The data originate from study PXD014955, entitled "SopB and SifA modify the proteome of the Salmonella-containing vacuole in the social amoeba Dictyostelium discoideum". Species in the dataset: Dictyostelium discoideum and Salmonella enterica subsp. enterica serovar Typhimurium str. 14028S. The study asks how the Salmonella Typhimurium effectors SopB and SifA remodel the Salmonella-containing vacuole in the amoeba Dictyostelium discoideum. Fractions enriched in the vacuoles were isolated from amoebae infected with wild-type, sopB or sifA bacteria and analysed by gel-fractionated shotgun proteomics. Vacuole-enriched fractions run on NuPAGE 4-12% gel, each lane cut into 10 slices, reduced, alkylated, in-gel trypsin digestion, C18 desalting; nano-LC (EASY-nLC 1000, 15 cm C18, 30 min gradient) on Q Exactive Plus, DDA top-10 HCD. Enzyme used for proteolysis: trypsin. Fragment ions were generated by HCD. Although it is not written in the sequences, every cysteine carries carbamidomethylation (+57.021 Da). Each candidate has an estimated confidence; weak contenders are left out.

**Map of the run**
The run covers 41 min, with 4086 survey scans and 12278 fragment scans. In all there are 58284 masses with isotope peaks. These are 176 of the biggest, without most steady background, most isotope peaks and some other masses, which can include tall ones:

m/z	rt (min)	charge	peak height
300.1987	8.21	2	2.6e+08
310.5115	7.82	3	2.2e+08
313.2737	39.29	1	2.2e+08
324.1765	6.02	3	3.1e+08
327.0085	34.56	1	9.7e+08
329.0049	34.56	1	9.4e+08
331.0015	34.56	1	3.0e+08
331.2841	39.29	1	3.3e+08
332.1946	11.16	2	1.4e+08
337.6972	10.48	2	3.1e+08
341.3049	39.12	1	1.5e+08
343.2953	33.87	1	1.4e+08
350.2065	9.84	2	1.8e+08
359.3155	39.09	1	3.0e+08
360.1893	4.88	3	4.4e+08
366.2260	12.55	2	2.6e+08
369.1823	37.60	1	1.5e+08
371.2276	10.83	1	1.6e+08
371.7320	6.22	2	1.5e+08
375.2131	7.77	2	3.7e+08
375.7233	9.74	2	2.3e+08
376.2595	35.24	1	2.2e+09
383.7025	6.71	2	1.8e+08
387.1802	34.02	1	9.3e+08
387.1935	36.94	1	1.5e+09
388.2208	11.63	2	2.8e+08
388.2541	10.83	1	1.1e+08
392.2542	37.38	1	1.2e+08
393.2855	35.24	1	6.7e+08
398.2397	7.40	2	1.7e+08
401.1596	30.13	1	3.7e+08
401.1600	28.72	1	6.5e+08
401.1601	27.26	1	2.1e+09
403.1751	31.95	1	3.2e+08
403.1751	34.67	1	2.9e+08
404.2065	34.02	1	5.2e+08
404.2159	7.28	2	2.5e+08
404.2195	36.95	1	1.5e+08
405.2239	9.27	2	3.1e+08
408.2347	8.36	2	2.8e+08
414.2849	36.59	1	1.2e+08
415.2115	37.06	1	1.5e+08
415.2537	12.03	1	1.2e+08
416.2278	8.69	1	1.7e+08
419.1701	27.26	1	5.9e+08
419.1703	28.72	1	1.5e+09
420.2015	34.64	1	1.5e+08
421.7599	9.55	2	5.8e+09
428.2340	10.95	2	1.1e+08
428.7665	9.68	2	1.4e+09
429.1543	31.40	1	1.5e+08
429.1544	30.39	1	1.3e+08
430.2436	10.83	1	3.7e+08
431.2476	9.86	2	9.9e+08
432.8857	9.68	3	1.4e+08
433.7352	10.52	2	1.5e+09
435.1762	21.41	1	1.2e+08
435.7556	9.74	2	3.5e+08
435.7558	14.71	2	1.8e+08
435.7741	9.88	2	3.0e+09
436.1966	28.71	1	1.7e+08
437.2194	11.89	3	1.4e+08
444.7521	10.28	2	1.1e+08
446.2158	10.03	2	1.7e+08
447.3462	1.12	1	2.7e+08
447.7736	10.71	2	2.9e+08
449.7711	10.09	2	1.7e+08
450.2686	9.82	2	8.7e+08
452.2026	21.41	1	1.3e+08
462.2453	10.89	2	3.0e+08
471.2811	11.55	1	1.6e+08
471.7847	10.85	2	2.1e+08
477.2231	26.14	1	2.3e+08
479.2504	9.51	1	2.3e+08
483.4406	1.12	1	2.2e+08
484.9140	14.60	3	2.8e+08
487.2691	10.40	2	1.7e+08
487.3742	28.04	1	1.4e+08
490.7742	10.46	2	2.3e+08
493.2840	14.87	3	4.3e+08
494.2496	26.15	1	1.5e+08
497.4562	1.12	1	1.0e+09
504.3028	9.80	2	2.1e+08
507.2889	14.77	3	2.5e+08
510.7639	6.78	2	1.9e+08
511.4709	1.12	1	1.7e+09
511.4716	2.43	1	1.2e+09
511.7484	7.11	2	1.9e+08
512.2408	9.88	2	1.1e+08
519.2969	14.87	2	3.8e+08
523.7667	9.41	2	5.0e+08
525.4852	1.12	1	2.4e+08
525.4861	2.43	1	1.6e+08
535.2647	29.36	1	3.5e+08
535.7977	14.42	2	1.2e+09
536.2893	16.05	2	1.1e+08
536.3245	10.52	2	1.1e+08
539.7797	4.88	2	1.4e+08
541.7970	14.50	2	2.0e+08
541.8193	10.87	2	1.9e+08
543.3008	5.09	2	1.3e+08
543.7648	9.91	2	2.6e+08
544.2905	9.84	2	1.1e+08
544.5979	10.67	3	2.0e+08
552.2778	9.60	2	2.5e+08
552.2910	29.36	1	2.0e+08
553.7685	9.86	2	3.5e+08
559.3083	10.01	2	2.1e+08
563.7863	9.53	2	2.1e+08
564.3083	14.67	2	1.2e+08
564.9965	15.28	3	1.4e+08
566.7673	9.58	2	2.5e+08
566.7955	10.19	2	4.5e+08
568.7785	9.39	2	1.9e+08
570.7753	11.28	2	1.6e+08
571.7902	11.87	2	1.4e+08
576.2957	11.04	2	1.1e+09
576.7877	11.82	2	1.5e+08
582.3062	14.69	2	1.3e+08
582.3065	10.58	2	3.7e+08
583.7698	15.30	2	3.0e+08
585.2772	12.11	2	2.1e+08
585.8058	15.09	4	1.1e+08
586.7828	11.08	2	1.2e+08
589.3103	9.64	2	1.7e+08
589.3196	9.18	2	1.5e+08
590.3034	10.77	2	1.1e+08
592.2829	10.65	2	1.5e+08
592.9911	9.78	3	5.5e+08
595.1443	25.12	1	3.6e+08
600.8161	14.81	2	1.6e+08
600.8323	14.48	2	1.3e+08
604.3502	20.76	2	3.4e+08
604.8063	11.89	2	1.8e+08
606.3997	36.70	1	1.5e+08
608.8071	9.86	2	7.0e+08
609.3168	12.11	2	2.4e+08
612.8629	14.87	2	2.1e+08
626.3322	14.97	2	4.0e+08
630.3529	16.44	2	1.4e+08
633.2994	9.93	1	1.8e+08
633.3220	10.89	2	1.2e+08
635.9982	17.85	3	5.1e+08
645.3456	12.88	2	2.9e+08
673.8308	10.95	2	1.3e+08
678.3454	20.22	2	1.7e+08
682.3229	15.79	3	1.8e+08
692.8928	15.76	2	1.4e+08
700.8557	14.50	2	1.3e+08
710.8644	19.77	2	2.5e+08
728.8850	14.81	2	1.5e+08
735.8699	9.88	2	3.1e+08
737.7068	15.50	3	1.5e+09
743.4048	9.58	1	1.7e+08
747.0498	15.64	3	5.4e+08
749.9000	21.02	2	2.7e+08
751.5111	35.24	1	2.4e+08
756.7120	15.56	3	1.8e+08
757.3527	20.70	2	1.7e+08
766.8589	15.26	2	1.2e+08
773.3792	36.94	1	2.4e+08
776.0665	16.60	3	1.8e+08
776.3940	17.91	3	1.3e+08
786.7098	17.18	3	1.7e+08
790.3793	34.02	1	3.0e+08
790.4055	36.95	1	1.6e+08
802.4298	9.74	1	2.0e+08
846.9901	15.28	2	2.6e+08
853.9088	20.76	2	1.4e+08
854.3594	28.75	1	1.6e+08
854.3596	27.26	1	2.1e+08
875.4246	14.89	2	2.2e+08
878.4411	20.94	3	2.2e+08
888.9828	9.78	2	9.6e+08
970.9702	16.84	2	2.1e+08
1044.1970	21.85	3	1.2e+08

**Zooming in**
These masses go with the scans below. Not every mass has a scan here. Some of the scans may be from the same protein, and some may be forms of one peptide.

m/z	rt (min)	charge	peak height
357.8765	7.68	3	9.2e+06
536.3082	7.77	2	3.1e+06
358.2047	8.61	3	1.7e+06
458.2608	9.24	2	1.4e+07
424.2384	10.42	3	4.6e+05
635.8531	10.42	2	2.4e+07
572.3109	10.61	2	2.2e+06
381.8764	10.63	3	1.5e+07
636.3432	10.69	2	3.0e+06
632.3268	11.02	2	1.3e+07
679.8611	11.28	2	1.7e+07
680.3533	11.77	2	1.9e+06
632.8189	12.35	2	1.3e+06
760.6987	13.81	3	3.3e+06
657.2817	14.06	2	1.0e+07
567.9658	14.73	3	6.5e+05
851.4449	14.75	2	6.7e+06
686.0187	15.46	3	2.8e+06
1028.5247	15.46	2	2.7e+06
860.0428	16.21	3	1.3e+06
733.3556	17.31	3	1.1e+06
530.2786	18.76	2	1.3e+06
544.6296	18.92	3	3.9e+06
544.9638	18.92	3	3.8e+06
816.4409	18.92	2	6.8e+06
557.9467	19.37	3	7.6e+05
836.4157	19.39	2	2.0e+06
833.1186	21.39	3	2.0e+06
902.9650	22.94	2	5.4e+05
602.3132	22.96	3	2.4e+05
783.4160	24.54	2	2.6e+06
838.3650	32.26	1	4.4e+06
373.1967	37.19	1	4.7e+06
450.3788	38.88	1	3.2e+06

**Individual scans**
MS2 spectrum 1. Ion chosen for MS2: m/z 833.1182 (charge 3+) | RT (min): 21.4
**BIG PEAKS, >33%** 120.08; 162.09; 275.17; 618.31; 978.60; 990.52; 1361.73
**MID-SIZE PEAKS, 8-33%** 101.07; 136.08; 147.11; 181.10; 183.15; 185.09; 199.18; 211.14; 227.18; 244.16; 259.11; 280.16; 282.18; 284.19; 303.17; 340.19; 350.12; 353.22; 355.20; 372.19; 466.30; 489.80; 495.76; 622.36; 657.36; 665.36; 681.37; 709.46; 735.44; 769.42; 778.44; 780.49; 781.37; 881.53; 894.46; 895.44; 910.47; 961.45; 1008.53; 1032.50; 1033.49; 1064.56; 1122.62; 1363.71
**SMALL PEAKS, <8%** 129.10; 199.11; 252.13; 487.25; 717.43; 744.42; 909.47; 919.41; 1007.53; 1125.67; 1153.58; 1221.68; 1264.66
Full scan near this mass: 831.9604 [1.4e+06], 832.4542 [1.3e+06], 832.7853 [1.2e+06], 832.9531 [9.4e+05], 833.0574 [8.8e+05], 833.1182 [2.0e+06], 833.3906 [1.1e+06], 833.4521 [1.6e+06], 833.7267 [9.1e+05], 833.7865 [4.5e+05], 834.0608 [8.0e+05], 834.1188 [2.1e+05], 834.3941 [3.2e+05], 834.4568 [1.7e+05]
Best hit: IIGYADAEQAPIEFPTAPALAIPK at M+1
Assignment confidence: 90%
Competing matches: none
Explained peaks:
  101.07 immonium Q
  120.08 immonium F
  129.10 y1-H2O
  136.08 immonium Y
  147.11 y1
  199.18 a2
  227.18 b2
  244.16 y2
  282.18 internal API
  284.19 b3
  340.19 internal PIE
  353.22 internal APAL
  466.30 internal PALAI
  487.25 internal PIEF
  489.80 y10++
  709.46 y7
  780.49 y8
  881.53 y9
  961.45 b9
  978.60 y10
  1032.50 b10
  1125.67 y11

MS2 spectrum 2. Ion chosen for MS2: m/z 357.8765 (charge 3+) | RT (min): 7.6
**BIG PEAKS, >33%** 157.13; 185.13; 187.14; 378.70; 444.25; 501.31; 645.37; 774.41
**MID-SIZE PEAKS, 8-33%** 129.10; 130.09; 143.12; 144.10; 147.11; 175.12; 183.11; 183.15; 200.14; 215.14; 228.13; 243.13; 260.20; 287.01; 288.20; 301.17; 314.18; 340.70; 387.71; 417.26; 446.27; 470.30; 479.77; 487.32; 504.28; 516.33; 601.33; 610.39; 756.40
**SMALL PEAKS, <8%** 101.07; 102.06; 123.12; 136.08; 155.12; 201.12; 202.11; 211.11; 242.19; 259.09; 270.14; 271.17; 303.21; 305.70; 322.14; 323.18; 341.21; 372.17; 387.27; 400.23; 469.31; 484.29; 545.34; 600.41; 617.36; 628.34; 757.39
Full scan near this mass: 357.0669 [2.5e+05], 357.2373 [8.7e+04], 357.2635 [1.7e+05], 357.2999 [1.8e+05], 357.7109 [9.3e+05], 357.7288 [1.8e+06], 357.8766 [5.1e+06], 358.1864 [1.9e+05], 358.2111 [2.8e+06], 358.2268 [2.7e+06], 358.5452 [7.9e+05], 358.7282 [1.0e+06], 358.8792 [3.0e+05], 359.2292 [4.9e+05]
Best hit: LALEEVNKR
Assignment confidence: 99%
Competing matches: none
Explained peaks:
  102.06 immonium E
  157.13 a2
  175.12 y1
  185.13 b2
  215.14 internal LE-CO
  243.13 internal LE
  259.09 internal EE
  303.21 y2
  314.18 y5-H2O++
  323.18 y5++
  372.17 internal LEE
  378.70 y6-H2O++
  387.71 y6++
  400.23 y3-NH3
  417.26 y3
  444.25 y7++
  479.77 y8++
  516.33 y4
  628.34 y5-NH3
  645.37 y5
  756.40 y6-H2O
  757.39 y6-NH3
  774.41 y6

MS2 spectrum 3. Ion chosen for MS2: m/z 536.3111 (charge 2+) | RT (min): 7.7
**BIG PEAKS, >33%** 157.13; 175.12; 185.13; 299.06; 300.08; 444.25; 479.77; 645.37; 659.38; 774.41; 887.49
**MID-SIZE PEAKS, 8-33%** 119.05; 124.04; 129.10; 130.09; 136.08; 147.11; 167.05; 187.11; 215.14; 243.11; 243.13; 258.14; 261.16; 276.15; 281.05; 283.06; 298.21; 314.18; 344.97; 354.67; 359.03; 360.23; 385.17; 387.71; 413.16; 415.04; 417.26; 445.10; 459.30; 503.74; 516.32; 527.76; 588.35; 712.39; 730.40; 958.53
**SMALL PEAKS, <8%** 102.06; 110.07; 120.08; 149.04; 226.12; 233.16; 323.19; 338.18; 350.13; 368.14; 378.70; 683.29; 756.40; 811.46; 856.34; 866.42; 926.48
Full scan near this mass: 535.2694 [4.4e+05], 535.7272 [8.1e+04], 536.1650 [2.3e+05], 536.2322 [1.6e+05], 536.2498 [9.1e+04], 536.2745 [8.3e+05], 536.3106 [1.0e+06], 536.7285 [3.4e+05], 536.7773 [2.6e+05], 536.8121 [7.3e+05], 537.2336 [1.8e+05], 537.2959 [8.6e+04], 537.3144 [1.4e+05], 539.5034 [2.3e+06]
Same neutral mass as scan 2, at another charge and at about the same time. Shared peaks include scan 2's y3, y4, y5, y5++, y6, y6++, y7++ and y8++.
Best hit: LALEEVNKR
Assignment confidence: 99%
Competing matches: none
Explained peaks:
  102.06 immonium E
  157.13 a2
  175.12 y1
  185.13 b2
  215.14 internal LE-CO
  243.13 internal LE
  298.21 b3
  323.19 y5++
  378.70 y6-H2O++
  387.71 y6++
  417.26 y3
  444.25 y7++
  479.77 y8++
  516.32 y4
  645.37 y5
  756.40 y6-H2O
  774.41 y6
  887.49 y7
  958.53 y8

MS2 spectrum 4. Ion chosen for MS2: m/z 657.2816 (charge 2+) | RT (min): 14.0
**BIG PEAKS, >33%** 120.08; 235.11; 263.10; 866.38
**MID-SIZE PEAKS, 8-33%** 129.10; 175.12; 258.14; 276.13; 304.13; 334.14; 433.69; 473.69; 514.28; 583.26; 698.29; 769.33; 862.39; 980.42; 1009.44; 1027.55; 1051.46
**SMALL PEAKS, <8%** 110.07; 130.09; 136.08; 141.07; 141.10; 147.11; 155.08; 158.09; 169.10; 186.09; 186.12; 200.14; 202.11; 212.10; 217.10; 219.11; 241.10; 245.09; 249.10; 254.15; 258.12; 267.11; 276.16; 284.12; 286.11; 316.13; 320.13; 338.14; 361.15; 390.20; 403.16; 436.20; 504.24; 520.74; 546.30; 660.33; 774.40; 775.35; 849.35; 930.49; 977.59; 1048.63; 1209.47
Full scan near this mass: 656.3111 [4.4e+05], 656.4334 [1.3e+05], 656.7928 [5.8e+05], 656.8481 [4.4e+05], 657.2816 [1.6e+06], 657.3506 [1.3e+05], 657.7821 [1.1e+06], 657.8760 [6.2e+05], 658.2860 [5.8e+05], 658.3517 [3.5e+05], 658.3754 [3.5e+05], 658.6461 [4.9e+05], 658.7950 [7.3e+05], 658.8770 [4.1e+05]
Best hit: DFANPADFCTR
Assignment confidence: 99%
Competing matches: none
Explained peaks:
  120.08 immonium F
  141.10 internal PA-CO
  158.09 y1-NH3
  169.10 internal PA
  175.12 y1
  186.09 internal AN
  212.10 internal NP
  219.11 internal FA
  235.11 a2
  245.09 b2-H2O
  263.10 b2
  276.16 y2
  284.12 internal PAD
  316.13 b3-H2O
  334.14 b3
  433.69 y7++
  436.20 y3
  583.26 y4
  698.29 y5
  769.33 y6
  849.35 y7-NH3
  866.38 y7
  980.42 y8
  1051.46 y9

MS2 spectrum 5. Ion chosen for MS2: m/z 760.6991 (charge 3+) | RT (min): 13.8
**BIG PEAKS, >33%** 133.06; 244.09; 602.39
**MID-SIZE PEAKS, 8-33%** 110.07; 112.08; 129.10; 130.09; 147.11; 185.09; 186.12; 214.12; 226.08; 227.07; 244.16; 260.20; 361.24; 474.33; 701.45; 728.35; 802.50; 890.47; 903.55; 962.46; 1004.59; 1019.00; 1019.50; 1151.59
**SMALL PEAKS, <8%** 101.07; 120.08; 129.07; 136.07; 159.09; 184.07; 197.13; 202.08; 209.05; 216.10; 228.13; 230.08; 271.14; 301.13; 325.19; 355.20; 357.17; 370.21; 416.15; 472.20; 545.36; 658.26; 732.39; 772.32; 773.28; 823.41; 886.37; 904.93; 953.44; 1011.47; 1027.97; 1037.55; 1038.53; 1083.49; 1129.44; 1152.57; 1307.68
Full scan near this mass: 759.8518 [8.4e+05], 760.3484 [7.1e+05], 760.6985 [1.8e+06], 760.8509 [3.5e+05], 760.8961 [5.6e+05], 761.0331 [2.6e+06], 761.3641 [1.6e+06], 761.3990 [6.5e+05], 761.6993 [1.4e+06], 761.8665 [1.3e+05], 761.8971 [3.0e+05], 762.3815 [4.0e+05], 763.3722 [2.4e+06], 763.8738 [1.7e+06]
Best hit: DQIDYHNQDM[Oxidation]TTTVGALTLK
Assignment confidence: 99%
Competing matches: none
Explained peaks:
  101.07 immonium Q
  110.07 immonium H
  129.07 internal GA
  129.10 y1-H2O
  130.09 y1-NH3
  136.07 immonium Y
  147.11 y1
  216.10 a2
  226.08 b2-H2O
  227.07 b2-NH3
  228.13 internal VGA
  244.09 b2
  260.20 y2
  301.13 internal YH
  357.17 b3
  361.24 y3
  416.15 internal DYH
  472.20 b4
  474.33 y4
  545.36 y5
  602.39 y6
  701.45 y7
  772.32 b6
  802.50 y8
  823.41 y15++
  886.37 b7
  903.55 y9
  904.93 y16++
  953.44 y17-H2O++
  962.46 y17++
  1004.59 y10
  1019.00 y18++
  1019.50 y18++ isotope
  1129.44 b9

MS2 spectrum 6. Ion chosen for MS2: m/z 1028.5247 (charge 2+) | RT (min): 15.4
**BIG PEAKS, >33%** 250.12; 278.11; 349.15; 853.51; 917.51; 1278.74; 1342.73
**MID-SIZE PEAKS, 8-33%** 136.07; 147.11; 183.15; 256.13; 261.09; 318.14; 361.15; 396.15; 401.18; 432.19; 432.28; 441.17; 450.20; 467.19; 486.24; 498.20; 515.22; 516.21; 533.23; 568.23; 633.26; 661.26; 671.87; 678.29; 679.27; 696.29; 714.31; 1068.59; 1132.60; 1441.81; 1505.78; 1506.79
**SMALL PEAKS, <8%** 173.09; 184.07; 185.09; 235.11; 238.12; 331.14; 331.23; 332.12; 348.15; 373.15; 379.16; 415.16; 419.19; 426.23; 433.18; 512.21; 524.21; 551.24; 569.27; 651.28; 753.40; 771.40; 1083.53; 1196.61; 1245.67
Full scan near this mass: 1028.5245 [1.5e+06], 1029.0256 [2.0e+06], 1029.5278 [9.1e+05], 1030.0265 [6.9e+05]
Best hit: NYATTYPISQPQM[Oxidation]LTALK
Assignment confidence: 99%
Competing matches: none
Explained peaks:
  136.07 immonium Y
  147.11 y1
  173.09 internal AT
  235.11 internal YA
  250.12 a2
  261.09 b2-NH3
  278.11 b2
  331.14 b3-H2O
  331.23 y3
  332.12 b3-NH3
  349.15 b3
  373.15 internal PQM[Oxidation]
  426.23 internal PISQ
  432.19 b4-H2O
  432.28 y4
  433.18 b4-NH3
  450.20 b4
  486.24 internal PQM[Oxidation]L
  533.23 b5-H2O
  551.24 b5
  671.87 y12++
  696.29 b6-H2O
  714.31 b6
  753.40 y13++
  853.51 y8-CH4SO
  917.51 y8
  1132.60 y10
  1245.67 y11
  1278.74 y12-CH4SO
  1342.73 y12
  1505.78 y13
  1506.79 y13 isotope

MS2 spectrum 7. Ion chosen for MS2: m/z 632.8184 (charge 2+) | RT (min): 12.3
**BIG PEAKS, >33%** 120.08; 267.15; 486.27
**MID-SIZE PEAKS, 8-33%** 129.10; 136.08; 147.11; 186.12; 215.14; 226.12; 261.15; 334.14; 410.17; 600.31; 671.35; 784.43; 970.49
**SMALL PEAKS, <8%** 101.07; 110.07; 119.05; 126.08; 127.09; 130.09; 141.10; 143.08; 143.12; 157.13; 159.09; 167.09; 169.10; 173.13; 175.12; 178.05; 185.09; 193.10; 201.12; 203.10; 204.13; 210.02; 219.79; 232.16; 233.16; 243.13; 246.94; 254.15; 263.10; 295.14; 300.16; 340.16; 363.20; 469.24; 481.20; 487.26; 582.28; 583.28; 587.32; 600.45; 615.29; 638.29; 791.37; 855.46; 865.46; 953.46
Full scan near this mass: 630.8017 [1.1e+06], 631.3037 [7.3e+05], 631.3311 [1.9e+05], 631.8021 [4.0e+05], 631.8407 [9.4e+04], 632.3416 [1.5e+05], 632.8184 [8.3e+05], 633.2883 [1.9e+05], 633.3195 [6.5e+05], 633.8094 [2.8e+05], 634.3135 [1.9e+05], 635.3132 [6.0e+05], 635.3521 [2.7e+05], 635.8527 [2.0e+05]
Best hit: FFN[Deamidated]AIANPQNK
Assignment confidence: 99%
Competing matches: none
Explained peaks:
  101.07 immonium Q
  120.08 immonium F
  129.10 y1-H2O
  130.09 y1-NH3
  147.11 y1
  226.12 internal PQ
  261.15 y2
  263.10 internal FN[Deamidated]
  267.15 a2
  295.14 b2
  300.16 internal N[Deamidated]AI
  334.14 internal FN[Deamidated]A
  340.16 internal NPQ
  410.17 b3
  469.24 y4-NH3
  481.20 b4
  486.27 y4
  583.28 y5-NH3
  600.31 y5
  671.35 y6
  784.43 y7
  855.46 y8
  953.46 y9-NH3
  970.49 y9

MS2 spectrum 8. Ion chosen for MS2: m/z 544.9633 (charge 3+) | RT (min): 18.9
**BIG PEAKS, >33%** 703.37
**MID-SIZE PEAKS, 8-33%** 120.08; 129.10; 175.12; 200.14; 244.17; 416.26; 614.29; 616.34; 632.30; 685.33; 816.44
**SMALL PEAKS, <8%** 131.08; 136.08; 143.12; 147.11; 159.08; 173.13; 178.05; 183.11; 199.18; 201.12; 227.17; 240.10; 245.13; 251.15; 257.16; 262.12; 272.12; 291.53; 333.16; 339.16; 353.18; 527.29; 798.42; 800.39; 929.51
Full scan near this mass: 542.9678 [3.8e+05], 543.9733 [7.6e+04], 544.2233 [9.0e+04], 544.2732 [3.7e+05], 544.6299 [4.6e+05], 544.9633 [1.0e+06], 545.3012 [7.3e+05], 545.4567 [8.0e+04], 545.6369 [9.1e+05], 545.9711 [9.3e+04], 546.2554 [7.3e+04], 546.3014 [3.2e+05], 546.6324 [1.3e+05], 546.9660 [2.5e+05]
Best hit: EQLNFALISAEAAVR at M+1
Assignment confidence: 90%
Competing matches: none
Explained peaks:
  120.08 immonium F
  131.08 internal SA-CO
  159.08 internal SA
  173.13 internal IS-CO
  175.12 y1
  183.11 internal IS-H2O
  199.18 internal LI-CO
  201.12 internal IS
  227.17 internal LI
  240.10 b2-H2O
  257.16 y2-NH3
  262.12 internal NF
  272.12 internal AEA
  333.16 internal NFA
  353.18 b3-H2O
  416.26 y4
  527.29 y5-H2O
  614.29 b5-H2O
  616.34 y6
  632.30 b5
  685.33 b6-H2O
  703.37 y7
  798.42 b7-H2O
  816.44 y8
  929.51 b8

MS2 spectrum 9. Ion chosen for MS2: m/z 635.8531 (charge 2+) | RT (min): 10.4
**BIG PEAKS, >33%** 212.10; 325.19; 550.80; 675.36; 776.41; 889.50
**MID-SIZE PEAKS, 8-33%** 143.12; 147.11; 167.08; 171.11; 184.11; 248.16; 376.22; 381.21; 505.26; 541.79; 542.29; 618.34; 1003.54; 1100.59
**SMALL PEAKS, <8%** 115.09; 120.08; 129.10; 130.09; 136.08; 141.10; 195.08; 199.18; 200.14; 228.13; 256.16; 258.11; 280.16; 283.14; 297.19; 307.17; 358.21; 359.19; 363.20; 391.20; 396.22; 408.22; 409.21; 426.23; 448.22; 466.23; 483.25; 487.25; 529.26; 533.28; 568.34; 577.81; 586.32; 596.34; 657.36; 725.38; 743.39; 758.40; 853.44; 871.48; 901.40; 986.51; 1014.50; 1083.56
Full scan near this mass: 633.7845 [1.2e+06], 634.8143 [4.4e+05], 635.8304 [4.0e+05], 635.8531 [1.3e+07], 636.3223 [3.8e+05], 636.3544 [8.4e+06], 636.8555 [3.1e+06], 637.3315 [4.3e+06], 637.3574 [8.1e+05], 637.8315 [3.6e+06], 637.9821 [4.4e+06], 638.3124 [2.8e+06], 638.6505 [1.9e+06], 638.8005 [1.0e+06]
Best hit: VAPNLTGIEQTK
Assignment confidence: 99%
Competing matches: none
Explained peaks:
  129.10 y1-H2O
  130.09 y1-NH3
  143.12 a2
  147.11 y1
  171.11 b2
  184.11 internal PN-CO
  200.14 internal NL-CO
  212.10 internal PN
  228.13 internal NL
  248.16 y2
  258.11 internal EQ
  283.14 internal APN
  325.19 internal PNL
  358.21 y3-H2O
  359.19 y3-NH3
  376.22 y3
  396.22 internal APNL
  426.23 internal PNLT
  483.25 internal PNLTG
  487.25 y4-H2O
  505.26 y4
  541.79 y10-H2O++
  542.29 y10-NH3++
  550.80 y10++
  568.34 a6
  577.81 y11-NH3++
  586.32 y11++
  596.34 b6
  618.34 y5
  657.36 y6-H2O
  675.36 y6
  758.40 y7-H2O
  776.41 y7
  871.48 y8-H2O
  889.50 y8
  986.51 y9-NH3
  1003.54 y9
  1083.56 y10-NH3
  1100.59 y10

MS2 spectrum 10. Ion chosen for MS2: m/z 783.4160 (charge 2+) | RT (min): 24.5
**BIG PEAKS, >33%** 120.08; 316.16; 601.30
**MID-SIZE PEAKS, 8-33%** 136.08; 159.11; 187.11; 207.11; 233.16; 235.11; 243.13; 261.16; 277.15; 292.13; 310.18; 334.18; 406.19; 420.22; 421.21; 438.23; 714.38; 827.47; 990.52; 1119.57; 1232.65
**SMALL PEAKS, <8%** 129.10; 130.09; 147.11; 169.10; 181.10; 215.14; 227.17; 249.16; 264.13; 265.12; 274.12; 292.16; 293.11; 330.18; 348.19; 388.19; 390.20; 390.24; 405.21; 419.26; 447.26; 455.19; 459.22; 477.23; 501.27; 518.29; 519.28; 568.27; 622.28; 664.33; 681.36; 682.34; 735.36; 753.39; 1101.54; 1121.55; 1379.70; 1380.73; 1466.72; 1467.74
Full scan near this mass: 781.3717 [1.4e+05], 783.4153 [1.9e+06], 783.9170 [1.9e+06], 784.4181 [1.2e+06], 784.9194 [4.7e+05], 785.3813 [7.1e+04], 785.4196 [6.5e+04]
Best hit: VSFLEYLLYQYK
Assignment confidence: 99%
Competing matches: none
Explained peaks:
  120.08 immonium F
  129.10 y1-H2O
  130.09 y1-NH3
  136.08 immonium Y
  147.11 y1
  159.11 a2
  169.10 b2-H2O
  187.11 b2
  207.11 internal SF-CO
  215.14 internal LE-CO
  227.17 internal LL
  233.16 internal FL-CO
  235.11 internal SF
  243.13 internal LE
  249.16 internal YL-CO
  261.16 internal FL
  264.13 internal YQ-CO
  265.12 internal EY-CO
  277.15 internal YL
  292.13 internal YQ
  292.16 y2-H2O
  293.11 internal EY
  310.18 y2
  316.16 b3-H2O
  330.18 internal SFL-H2O
  334.18 b3
  348.19 internal SFL
  388.19 internal LEY-H2O
  390.20 internal FLE
  405.21 internal LYQ
  406.19 internal LEY
  419.26 a4
  420.22 y3-H2O
  421.21 y3-NH3
  438.23 y3
  447.26 b4
  455.19 internal YQY
  477.23 internal SFLE
  518.29 internal LLYQ
  519.28 internal LEYL
  568.27 internal LYQY
  601.30 y4
  681.36 y10-H2O++
  714.38 y5
  827.47 y6
  990.52 y7
  1119.57 y8
  1232.65 y9

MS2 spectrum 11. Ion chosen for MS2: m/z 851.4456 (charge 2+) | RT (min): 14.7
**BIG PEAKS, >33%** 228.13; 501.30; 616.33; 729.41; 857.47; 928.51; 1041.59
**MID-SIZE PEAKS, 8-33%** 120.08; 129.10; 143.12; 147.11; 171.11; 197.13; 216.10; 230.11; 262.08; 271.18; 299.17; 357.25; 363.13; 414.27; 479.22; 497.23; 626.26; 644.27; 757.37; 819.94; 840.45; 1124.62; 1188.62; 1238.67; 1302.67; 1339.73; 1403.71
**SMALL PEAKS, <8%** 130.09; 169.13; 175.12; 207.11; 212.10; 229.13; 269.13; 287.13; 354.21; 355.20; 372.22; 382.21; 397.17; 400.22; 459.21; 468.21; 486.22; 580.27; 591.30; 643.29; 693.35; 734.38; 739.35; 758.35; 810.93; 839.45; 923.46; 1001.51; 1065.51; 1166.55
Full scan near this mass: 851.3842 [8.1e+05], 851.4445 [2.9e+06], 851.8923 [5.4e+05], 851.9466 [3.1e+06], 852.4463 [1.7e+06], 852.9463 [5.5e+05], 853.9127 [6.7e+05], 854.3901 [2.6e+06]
Best hit: GLGATNM[Oxidation]LAQIDSGPLK
Assignment confidence: 99%
Competing matches: none
Explained peaks:
  129.10 y1-H2O
  130.09 y1-NH3
  143.12 a2
  147.11 y1
  171.11 b2
  212.10 internal GAT-H2O
  216.10 internal TN
  228.13 b3
  229.13 b3 isotope
  230.11 internal GAT
  262.08 internal NM[Oxidation]
  269.13 internal ATN-H2O
  271.18 a4
  287.13 internal ATN
  299.17 b4
  355.20 internal SGPL
  357.25 y3
  363.13 internal TNM[Oxidation]
  372.22 a5
  382.21 b5-H2O
  400.22 b5
  414.27 y4
  497.23 b6-NH3
  501.30 y5
  616.33 y6
  643.29 b7-H2O
  644.27 b7-NH3
  693.35 y13-H2O++
  729.41 y7
  840.45 y8-NH3
  857.47 y8
  928.51 y9
  1041.59 y10
  1124.62 y11-CH4SO
  1188.62 y11
  1238.67 y12-CH4SO
  1302.67 y12
  1403.71 y13

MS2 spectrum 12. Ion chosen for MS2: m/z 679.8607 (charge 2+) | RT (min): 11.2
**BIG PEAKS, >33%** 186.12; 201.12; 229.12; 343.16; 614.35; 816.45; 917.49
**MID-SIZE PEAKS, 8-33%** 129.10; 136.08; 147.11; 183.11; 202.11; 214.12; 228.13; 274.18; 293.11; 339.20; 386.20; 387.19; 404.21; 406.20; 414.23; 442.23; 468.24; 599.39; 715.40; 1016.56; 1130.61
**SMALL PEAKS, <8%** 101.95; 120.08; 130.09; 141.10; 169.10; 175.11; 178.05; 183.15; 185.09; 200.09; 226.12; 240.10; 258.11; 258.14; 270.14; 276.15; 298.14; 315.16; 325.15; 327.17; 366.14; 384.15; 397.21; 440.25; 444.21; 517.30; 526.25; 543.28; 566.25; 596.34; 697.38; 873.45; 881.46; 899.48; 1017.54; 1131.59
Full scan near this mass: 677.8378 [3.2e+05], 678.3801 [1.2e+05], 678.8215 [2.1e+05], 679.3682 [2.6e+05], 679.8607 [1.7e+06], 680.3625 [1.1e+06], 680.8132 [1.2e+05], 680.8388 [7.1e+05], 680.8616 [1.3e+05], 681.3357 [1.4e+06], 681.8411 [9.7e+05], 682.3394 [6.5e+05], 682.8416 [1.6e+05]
Best hit: DLNVTTTPIQEK
Assignment confidence: 99%
Competing matches: none
Explained peaks:
  129.10 y1-H2O
  130.09 y1-NH3
  147.11 y1
  186.12 internal NV-CO
  201.12 a2
  214.12 internal NV
  228.13 internal LN
  229.12 b2
  240.10 internal QE-H2O
  258.11 internal QE
  258.14 y2-H2O
  276.15 y2
  315.16 a3
  325.15 b3-H2O
  339.20 internal PIQ
  343.16 b3
  386.20 y3-H2O
  387.19 y3-NH3
  404.21 y3
  414.23 a4
  440.25 internal TPIQ
  442.23 b4
  468.24 internal PIQE
  517.30 y4
  526.25 b5-NH3
  543.28 b5
  596.34 y5-H2O
  614.35 y5
  715.40 y6
  816.45 y7
  899.48 y8-H2O
  917.49 y8
  1016.56 y9
  1130.61 y10

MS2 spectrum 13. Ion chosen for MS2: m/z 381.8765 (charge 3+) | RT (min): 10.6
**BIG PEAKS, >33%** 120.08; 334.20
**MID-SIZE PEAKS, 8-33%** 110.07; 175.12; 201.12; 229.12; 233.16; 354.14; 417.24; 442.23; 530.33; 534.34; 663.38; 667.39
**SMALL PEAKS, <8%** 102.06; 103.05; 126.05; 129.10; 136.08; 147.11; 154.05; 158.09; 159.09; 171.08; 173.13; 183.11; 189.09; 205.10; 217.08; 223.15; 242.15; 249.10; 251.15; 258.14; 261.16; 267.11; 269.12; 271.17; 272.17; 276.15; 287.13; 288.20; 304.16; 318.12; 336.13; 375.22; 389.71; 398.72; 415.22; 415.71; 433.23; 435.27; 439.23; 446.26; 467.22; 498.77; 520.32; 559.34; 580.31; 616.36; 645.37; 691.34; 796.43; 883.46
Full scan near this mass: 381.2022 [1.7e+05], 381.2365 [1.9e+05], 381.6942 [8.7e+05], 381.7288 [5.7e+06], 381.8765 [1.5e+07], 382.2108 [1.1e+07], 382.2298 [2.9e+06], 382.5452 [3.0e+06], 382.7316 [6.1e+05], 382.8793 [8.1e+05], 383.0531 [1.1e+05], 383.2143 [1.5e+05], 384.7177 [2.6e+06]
Best hit: FISEHLLER
Assignment confidence: 99%
Competing matches: none
Explained peaks:
  102.06 immonium E
  110.07 immonium H
  120.08 immonium F
  158.09 y1-NH3
  173.13 internal IS-CO
  175.12 y1
  183.11 internal IS-H2O
  189.09 internal SE-CO
  201.12 internal IS
  217.08 internal SE
  223.15 internal HL-CO
  233.16 a2
  249.10 internal EH-H2O
  251.15 internal HL
  261.16 b2
  267.11 internal EH
  287.13 y2-NH3
  304.16 y2
  334.20 y5++
  336.13 internal SEH-H2O
  354.14 internal SEH
  389.71 y6-H2O++
  398.72 y6++
  417.24 y3
  433.23 y7-H2O++
  442.23 y7++
  467.22 internal ISEH
  498.77 y8++
  530.33 y4
  667.39 y5
  796.43 y6
  883.46 y7

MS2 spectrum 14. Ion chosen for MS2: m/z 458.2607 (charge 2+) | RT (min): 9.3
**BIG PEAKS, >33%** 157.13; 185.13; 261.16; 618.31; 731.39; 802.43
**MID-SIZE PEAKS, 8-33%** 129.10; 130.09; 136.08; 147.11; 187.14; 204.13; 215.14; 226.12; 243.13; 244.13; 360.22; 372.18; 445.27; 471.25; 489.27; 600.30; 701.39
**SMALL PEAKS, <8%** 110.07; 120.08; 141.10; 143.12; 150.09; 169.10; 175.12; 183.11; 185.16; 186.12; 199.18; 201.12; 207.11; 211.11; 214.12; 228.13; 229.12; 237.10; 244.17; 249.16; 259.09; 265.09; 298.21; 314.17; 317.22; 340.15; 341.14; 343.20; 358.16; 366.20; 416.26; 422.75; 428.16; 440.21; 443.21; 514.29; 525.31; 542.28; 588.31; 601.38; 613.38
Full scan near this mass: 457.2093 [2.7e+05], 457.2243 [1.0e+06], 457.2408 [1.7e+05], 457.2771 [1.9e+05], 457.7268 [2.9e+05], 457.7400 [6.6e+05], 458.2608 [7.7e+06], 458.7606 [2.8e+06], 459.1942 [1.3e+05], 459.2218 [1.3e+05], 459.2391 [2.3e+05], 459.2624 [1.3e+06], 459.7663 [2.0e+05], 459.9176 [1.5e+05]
Against scan 3, this peptide measures about 156.10 Da lighter. Recurring here: scan 3's b2 and b3. Moved by the same mass: that scan's y3 to 261.16 (y2 here), y4 to 360.22 (y3 here), y5 to 489.27 (y4 here), y6 to 618.31 (y5 here), y7 to 731.39 (y6 here).
Best hit: LALEEVNK
Assignment confidence: 99%
Competing matches: none
Explained peaks:
  129.10 y1-H2O
  130.09 y1-NH3
  147.11 y1
  157.13 a2
  185.13 b2
  186.12 internal VN-CO
  201.12 internal EV-CO
  211.11 internal EV-H2O
  214.12 internal VN
  215.14 internal LE-CO
  229.12 internal EV
  243.13 internal LE
  244.13 y2-NH3
  259.09 internal EE
  261.16 y2
  298.21 b3
  314.17 internal ALE
  340.15 internal EEV-H2O
  343.20 y3-NH3
  358.16 internal EEV
  360.22 y3
  366.20 y6++
  372.18 internal LEE
  471.25 y4-H2O
  489.27 y4
  600.30 y5-H2O
  618.31 y5
  731.39 y6
  802.43 y7

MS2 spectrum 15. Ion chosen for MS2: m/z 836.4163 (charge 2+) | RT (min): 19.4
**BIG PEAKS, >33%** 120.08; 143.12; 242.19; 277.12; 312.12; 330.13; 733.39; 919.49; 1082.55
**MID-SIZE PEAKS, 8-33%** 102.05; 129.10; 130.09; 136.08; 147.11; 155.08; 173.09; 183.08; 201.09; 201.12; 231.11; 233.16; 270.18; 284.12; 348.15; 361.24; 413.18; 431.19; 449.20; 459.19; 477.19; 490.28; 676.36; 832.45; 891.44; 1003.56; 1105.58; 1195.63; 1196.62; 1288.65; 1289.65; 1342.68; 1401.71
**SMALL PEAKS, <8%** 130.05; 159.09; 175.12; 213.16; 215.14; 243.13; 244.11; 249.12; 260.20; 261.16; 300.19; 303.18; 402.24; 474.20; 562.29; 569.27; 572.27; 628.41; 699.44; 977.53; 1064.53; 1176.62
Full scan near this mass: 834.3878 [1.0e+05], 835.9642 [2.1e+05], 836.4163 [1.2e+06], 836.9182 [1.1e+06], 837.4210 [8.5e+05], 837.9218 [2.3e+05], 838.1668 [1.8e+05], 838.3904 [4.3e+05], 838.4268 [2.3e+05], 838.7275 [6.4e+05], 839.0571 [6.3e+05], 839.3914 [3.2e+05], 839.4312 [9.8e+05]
Best hit: EAEFIYSVGWETIK
Assignment confidence: 99%
Competing matches: none
Explained peaks:
  102.05 a1
  120.08 immonium F
  129.10 y1-H2O
  130.09 y1-NH3
  136.08 immonium Y
  147.11 y1
  159.09 immonium W
  173.09 a2
  183.08 b2-H2O
  201.09 b2
  215.14 internal TI
  233.16 internal FI-CO
  242.19 y2-H2O
  244.11 internal GW
  249.12 internal EF-CO
  260.20 y2
  261.16 internal FI
  277.12 internal EF
  312.12 b3-H2O
  330.13 b3
  348.15 internal AEF
  361.24 y3
  449.20 a4
  459.19 b4-H2O
  474.20 internal GWET
  477.19 b4
  490.28 y4
  572.27 b5-H2O
  676.36 y5
  733.39 y6
  832.45 y7
  919.49 y8
  1064.53 y9-H2O
  1082.55 y9
  1195.63 y10
  1342.68 y11

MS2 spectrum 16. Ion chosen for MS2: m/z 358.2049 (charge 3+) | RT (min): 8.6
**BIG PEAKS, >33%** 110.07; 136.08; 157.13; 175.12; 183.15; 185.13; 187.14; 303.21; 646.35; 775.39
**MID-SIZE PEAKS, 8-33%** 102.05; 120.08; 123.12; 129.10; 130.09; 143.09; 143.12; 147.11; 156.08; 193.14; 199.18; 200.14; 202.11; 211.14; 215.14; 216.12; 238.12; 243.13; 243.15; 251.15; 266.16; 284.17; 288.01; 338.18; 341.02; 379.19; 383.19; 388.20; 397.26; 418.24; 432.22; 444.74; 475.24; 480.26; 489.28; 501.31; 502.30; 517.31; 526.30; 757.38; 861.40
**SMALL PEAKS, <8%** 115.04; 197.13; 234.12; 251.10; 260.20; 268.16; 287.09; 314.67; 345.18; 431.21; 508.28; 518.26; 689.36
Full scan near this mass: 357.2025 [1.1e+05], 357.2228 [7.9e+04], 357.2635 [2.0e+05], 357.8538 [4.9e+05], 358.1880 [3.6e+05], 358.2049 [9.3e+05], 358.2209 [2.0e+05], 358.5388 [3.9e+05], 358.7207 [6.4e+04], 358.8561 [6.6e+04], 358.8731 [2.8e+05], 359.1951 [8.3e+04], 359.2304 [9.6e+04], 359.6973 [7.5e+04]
Against scan 2, the neutral mass is about 0.99 Da heavier. Recurring here: that scan's b2, y1 and y2. Moved by the same mass, divided by the ion's charge: that scan's y3 to 418.24, y4 to 517.31, y5 to 646.35, y6 to 775.39, y6++ to 388.20.
Best hit: LALEEVN[Deamidated]KR
Assignment confidence: 99%
Competing matches: none
Explained peaks:
  102.05 immonium E
  157.13 a2
  175.12 y1
  185.13 b2
  303.21 y2
  314.67 y5-H2O++
  379.19 y6-H2O++
  388.20 y6++
  418.24 y3
  444.74 y7++
  480.26 y8++
  517.31 y4
  646.35 y5
  757.38 y6-H2O
  775.39 y6

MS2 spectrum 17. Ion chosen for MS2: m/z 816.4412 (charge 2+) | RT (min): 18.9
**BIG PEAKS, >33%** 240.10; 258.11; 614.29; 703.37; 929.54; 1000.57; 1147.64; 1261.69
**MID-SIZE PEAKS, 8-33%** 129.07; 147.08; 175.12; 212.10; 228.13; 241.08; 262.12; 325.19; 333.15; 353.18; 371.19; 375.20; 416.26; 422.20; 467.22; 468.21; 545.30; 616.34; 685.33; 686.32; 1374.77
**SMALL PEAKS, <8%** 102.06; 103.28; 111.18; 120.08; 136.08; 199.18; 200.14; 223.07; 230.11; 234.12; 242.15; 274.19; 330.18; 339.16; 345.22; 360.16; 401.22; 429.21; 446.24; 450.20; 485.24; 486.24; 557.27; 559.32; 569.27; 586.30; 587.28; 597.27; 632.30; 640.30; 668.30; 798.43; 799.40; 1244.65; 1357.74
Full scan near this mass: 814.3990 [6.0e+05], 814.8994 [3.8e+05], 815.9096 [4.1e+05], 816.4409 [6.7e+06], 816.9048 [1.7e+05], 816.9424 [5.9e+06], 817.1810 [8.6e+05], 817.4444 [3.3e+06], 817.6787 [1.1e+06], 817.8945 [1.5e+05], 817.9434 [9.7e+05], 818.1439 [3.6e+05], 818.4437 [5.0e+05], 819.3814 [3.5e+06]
Best hit: EQLNFALISAEAAVR
Assignment confidence: 99%
Competing matches: none
Explained peaks:
  102.06 a1
  120.08 immonium F
  175.12 y1
  200.14 internal LN-CO
  228.13 internal LN
  230.11 a2
  234.12 internal NF-CO
  240.10 b2-H2O
  241.08 b2-NH3
  242.15 internal QL
  258.11 b2
  262.12 internal NF
  274.19 y2
  333.15 internal NFA
  345.22 y3
  353.18 b3-H2O
  371.19 b3
  375.20 internal LNF
  416.26 y4
  446.24 internal LNFA
  467.22 b4-H2O
  468.21 b4-NH3
  485.24 b4
  545.30 y5
  614.29 b5-H2O
  616.34 y6
  632.30 b5
  685.33 b6-H2O
  686.32 b6-NH3
  703.37 y7
  929.54 y9
  1000.57 y10
  1147.64 y11
  1244.65 y12-NH3
  1261.69 y12
  1357.74 y13-NH3
  1374.77 y13

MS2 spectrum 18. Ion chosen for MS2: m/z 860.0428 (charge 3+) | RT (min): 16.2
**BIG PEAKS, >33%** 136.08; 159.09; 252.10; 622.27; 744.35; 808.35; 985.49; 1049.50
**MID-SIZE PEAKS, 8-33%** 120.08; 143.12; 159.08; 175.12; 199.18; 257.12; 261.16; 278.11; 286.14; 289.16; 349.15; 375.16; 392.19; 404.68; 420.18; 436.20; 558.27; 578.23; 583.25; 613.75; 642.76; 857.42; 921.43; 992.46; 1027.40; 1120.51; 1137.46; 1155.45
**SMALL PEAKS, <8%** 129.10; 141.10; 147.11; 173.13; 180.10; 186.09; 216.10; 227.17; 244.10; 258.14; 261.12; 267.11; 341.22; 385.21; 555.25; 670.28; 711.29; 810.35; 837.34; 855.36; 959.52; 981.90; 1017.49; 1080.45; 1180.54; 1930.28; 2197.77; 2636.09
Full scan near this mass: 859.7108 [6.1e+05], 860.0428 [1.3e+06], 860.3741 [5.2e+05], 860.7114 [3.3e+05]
Best hit: YGGAAYSGGAGDAGAGSSAGAIWWM[Oxidation]NR at M+1
Assignment confidence: 99%
Competing matches: none
Explained peaks:
  136.08 immonium Y
  159.08 internal SA
  159.09 immonium W
  175.12 y1
  186.09 internal GGA
  216.10 internal AGS
  257.12 internal GGAA
  278.11 b3
  289.16 y2
  349.15 b4
  392.19 a5
  404.68 y5++
  420.18 b5
  436.20 y3
  558.27 y4-CH4SO
  583.25 b6
  622.27 y4
  670.28 b7
  744.35 y5-CH4SO
  808.35 y5
  837.34 b10-H2O
  855.36 b10
  921.43 y6
  992.46 y7
  1027.40 b12
  1049.50 y8
  1137.46 b14-H2O
  1155.45 b14

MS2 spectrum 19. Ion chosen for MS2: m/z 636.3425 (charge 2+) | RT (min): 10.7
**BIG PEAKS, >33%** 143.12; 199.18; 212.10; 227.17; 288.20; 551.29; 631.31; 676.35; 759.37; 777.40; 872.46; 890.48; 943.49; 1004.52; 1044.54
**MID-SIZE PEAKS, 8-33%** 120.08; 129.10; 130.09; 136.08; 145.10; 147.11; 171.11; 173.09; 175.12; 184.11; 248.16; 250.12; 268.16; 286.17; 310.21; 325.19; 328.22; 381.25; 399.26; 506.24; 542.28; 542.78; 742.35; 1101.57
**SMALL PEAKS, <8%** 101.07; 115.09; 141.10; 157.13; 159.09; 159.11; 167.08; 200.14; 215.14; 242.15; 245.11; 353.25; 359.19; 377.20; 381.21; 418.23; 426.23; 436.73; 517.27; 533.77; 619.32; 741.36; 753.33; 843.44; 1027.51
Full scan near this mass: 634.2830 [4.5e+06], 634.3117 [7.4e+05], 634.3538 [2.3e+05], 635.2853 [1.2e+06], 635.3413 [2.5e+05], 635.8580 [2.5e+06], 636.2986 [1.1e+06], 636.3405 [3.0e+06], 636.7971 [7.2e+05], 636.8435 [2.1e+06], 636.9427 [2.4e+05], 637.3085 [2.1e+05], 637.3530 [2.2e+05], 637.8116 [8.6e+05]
Relative to scan 9, this peptide measures about 0.98 Da heavier. Recurring here: scan 9's b2, y1 and y2. Moved by the same mass: scan 9's y3 to 377.20, y4 to 506.24, y5 to 619.32, y6 to 676.35, y7 to 777.40.
Best hit: VAPNLTGIEQ[Deamidated]TK
Assignment confidence: 99%
Competing matches: none
Explained peaks:
  129.10 y1-H2O
  130.09 y1-NH3
  143.12 a2
  147.11 y1
  171.11 b2
  248.16 y2
  268.16 b3
  325.19 internal PNL
  359.19 y3-H2O
  377.20 y3
  426.23 internal PNLT
  506.24 y4
  542.28 y10-H2O++
  542.78 y10-NH3++
  551.29 y10++
  619.32 y5
  676.35 y6
  777.40 y7
  890.48 y8
  1004.52 y9
  1101.57 y10

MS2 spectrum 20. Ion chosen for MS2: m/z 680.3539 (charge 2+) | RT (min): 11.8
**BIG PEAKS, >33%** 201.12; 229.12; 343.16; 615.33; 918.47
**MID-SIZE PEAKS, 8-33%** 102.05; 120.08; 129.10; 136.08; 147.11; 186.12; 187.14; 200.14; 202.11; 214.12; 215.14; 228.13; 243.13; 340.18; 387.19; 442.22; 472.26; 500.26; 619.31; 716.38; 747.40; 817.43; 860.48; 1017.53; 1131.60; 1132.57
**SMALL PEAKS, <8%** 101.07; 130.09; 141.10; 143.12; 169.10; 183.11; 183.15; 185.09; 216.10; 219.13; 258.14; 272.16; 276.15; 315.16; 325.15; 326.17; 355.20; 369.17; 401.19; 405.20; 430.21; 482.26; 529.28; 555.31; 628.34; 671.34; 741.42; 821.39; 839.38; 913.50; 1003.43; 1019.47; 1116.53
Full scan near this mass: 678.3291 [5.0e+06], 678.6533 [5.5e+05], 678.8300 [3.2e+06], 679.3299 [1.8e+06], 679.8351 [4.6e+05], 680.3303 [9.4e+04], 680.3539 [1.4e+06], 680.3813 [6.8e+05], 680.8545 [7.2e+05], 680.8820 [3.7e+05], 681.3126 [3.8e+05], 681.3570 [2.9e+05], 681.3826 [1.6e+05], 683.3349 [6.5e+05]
Against scan 12, the neutral mass is about 0.99 Da heavier. The peaks in common include that scan's b2, b3, b4, y1 and y2. Moved by the same mass: scan 12's y3 to 405.20, y5 to 615.33, y6 to 716.38, y7 to 817.43, y8 to 918.47.
Best hit: DLNVTTTPIQ[Deamidated]EK
Assignment confidence: 99%
Competing matches: none
Explained peaks:
  102.05 immonium E
  129.10 y1-H2O
  130.09 y1-NH3
  147.11 y1
  186.12 internal NV-CO
  200.14 internal LN-CO
  201.12 a2
  214.12 internal NV
  215.14 internal IQ[Deamidated]-CO
  228.13 internal LN
  229.12 b2
  243.13 internal IQ[Deamidated]
  258.14 y2-H2O
  276.15 y2
  315.16 a3
  325.15 b3-H2O
  340.18 internal PIQ[Deamidated]
  343.16 b3
  387.19 y3-H2O
  405.20 y3
  442.22 b4
  615.33 y5
  671.34 p-H2O++
  716.38 y6
  817.43 y7
  918.47 y8
  1017.53 y9
  1131.60 y10

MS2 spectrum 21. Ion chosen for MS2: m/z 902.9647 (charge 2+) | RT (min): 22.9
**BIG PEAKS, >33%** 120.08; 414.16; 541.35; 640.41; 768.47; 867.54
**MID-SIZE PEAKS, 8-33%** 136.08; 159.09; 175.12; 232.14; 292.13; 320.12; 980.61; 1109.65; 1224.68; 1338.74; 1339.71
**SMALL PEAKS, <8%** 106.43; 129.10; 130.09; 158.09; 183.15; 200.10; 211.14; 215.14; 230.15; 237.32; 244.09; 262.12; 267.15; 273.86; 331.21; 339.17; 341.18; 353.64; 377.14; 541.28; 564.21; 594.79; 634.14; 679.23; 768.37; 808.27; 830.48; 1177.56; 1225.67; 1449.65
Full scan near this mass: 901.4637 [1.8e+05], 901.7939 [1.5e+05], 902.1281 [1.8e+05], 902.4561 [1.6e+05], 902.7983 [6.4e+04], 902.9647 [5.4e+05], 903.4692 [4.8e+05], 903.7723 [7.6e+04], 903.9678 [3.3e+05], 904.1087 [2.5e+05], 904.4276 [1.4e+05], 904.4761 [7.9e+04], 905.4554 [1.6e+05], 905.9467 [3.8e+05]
Best hit: N[Deamidated]GFFNDEIVQVPIVGR
Assignment confidence: 90%
Competing matches: none
Explained peaks:
  120.08 immonium F
  158.09 y1-NH3
  175.12 y1
  183.15 internal PI-CO
  211.14 internal PI
  232.14 y2
  262.12 internal FN
  292.13 a3
  320.12 b3
  331.21 y3
  377.14 internal FND
  541.35 y5
  564.21 b5-NH3
  640.41 y6
  679.23 b6-NH3
  768.47 y7
  808.27 b7-NH3
  867.54 y8
  980.61 y9
  1224.68 y11
  1338.74 y12

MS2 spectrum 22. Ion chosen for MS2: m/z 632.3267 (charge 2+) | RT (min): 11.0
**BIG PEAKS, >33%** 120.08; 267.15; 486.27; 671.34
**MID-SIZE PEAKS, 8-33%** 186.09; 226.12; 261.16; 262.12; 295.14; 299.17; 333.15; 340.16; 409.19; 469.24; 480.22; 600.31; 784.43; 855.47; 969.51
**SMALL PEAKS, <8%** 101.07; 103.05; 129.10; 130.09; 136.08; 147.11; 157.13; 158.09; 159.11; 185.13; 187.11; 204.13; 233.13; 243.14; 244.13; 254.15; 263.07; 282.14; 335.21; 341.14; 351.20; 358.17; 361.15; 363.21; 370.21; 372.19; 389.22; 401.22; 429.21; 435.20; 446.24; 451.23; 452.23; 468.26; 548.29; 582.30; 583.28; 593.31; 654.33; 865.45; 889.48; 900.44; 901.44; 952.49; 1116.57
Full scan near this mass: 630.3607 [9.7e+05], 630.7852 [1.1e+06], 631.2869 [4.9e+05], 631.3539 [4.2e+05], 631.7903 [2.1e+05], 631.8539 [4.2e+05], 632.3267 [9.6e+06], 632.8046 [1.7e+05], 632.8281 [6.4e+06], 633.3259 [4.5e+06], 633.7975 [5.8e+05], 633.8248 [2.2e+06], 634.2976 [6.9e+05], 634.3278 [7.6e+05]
Relative to scan 7, the neutral mass is about 0.98 Da lighter. Recurring here: that scan's b2, y1, y2, y4, y5, y6, y7 and y8. Moved by the same mass: scan 7's b3 to 409.19, b4 to 480.22, y9 to 969.51.
Best hit: FFNAIANPQNK
Assignment confidence: 99%
Competing matches: none
Explained peaks:
  101.07 immonium Q
  120.08 immonium F
  129.10 y1-H2O
  130.09 y1-NH3
  147.11 y1
  157.13 internal AI-CO
  158.09 internal NA-CO
  185.13 internal AI
  186.09 internal NA
  226.12 internal PQ
  243.14 y2-H2O
  244.13 y2-NH3
  261.16 y2
  262.12 internal FN
  267.15 a2
  295.14 b2
  299.17 internal NAI
  333.15 internal FNA
  340.16 internal NPQ
  370.21 internal NAIA
  372.19 y3-NH3
  389.22 y3
  409.19 b3
  446.24 internal FNAI
  452.23 a4
  468.26 y4-H2O
  469.24 y4-NH3
  480.22 b4
  486.27 y4
  583.28 y5-NH3
  593.31 b5
  600.31 y5
  671.34 y6
  784.43 y7
  855.47 y8
  952.49 y9-NH3
  969.51 y9
  1116.57 y10

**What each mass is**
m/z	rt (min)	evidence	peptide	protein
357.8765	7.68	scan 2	LALEEVNKR	abpB
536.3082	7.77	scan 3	LALEEVNKR	abpB
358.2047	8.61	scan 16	LALEEVN[Deamidated]KR	abpB
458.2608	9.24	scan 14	LALEEVNK	abpB
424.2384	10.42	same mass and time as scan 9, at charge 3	VAPNLTGIEQTK	abpB
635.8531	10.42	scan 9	VAPNLTGIEQTK	abpB
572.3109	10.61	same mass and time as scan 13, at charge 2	FISEHLLER	ndufa9
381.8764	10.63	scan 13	FISEHLLER	ndufa9
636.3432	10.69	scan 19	VAPNLTGIEQ[Deamidated]TK	abpB
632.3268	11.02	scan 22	FFNAIANPQNK	ndufa9
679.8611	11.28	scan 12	DLNVTTTPIQEK	ndufa9
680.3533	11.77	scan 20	DLNVTTTPIQ[Deamidated]EK	ndufa9
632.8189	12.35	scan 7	FFN[Deamidated]AIANPQNK	ndufa9
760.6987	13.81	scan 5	DQIDYHNQDM[Oxidation]TTTVGALTLK	ndufa9
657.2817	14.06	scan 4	DFANPADFCTR	abpB
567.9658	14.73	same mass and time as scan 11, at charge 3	GLGATNM[Oxidation]LAQIDSGPLK	abpB
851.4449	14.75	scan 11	GLGATNM[Oxidation]LAQIDSGPLK	abpB
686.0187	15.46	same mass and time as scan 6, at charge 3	NYATTYPISQPQM[Oxidation]LTALK	abpB
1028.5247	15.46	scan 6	NYATTYPISQPQM[Oxidation]LTALK	abpB
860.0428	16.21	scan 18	YGGAAYSGGAGDAGAGSSAGAIWWM[Oxidation]NR at M+1	abpB
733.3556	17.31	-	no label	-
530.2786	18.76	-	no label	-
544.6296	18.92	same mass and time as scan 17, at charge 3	EQLNFALISAEAAVR	abpB
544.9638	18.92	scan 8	EQLNFALISAEAAVR at M+1	abpB
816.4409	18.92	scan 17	EQLNFALISAEAAVR	abpB
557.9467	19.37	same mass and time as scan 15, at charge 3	EAEFIYSVGWETIK	abpB
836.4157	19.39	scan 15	EAEFIYSVGWETIK	abpB
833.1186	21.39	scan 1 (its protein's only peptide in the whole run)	IIGYADAEQAPIEFPTAPALAIPK at M+1	DDB_G0271544 (rests on one peptide)
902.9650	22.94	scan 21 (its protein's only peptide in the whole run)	N[Deamidated]GFFNDEIVQVPIVGR	DDB_G0271544 (rests on one peptide)
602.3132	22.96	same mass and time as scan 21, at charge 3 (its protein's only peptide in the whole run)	N[Deamidated]GFFNDEIVQVPIVGR	DDB_G0271544 (rests on one peptide)
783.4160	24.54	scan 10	VSFLEYLLYQYK	abpB
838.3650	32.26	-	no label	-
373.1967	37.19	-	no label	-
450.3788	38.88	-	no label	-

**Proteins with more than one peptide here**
- Scans 1 and 21: 2 peptides of Probable acetyl-CoA acetyltransferase (DDB_G0271544, Q86AD9). These scans cover residues 214-229 and 297-320 of its 414 residues.
- Scans 2, 3, 4, 6, 8, 9, 10, 11, 14, 15, 16, 17, 18 and 19: 10 peptides of Calcium-regulated actin-bundling protein (abpB, P24005). These scans cover residues 6-17, 60-73, 117-134, 151-173, 188-196, 218-249 and 255-281 of its 295 residues.
- Scans 5, 7, 12, 13, 20 and 22: 4 peptides of NADH dehydrogenase [ubiquinone] 1 alpha subcomplex subunit 9, mitochondrial (ndufa9, Q559Z0). These scans cover residues 284-292, 302-333 and 346-356 of its 356 residues.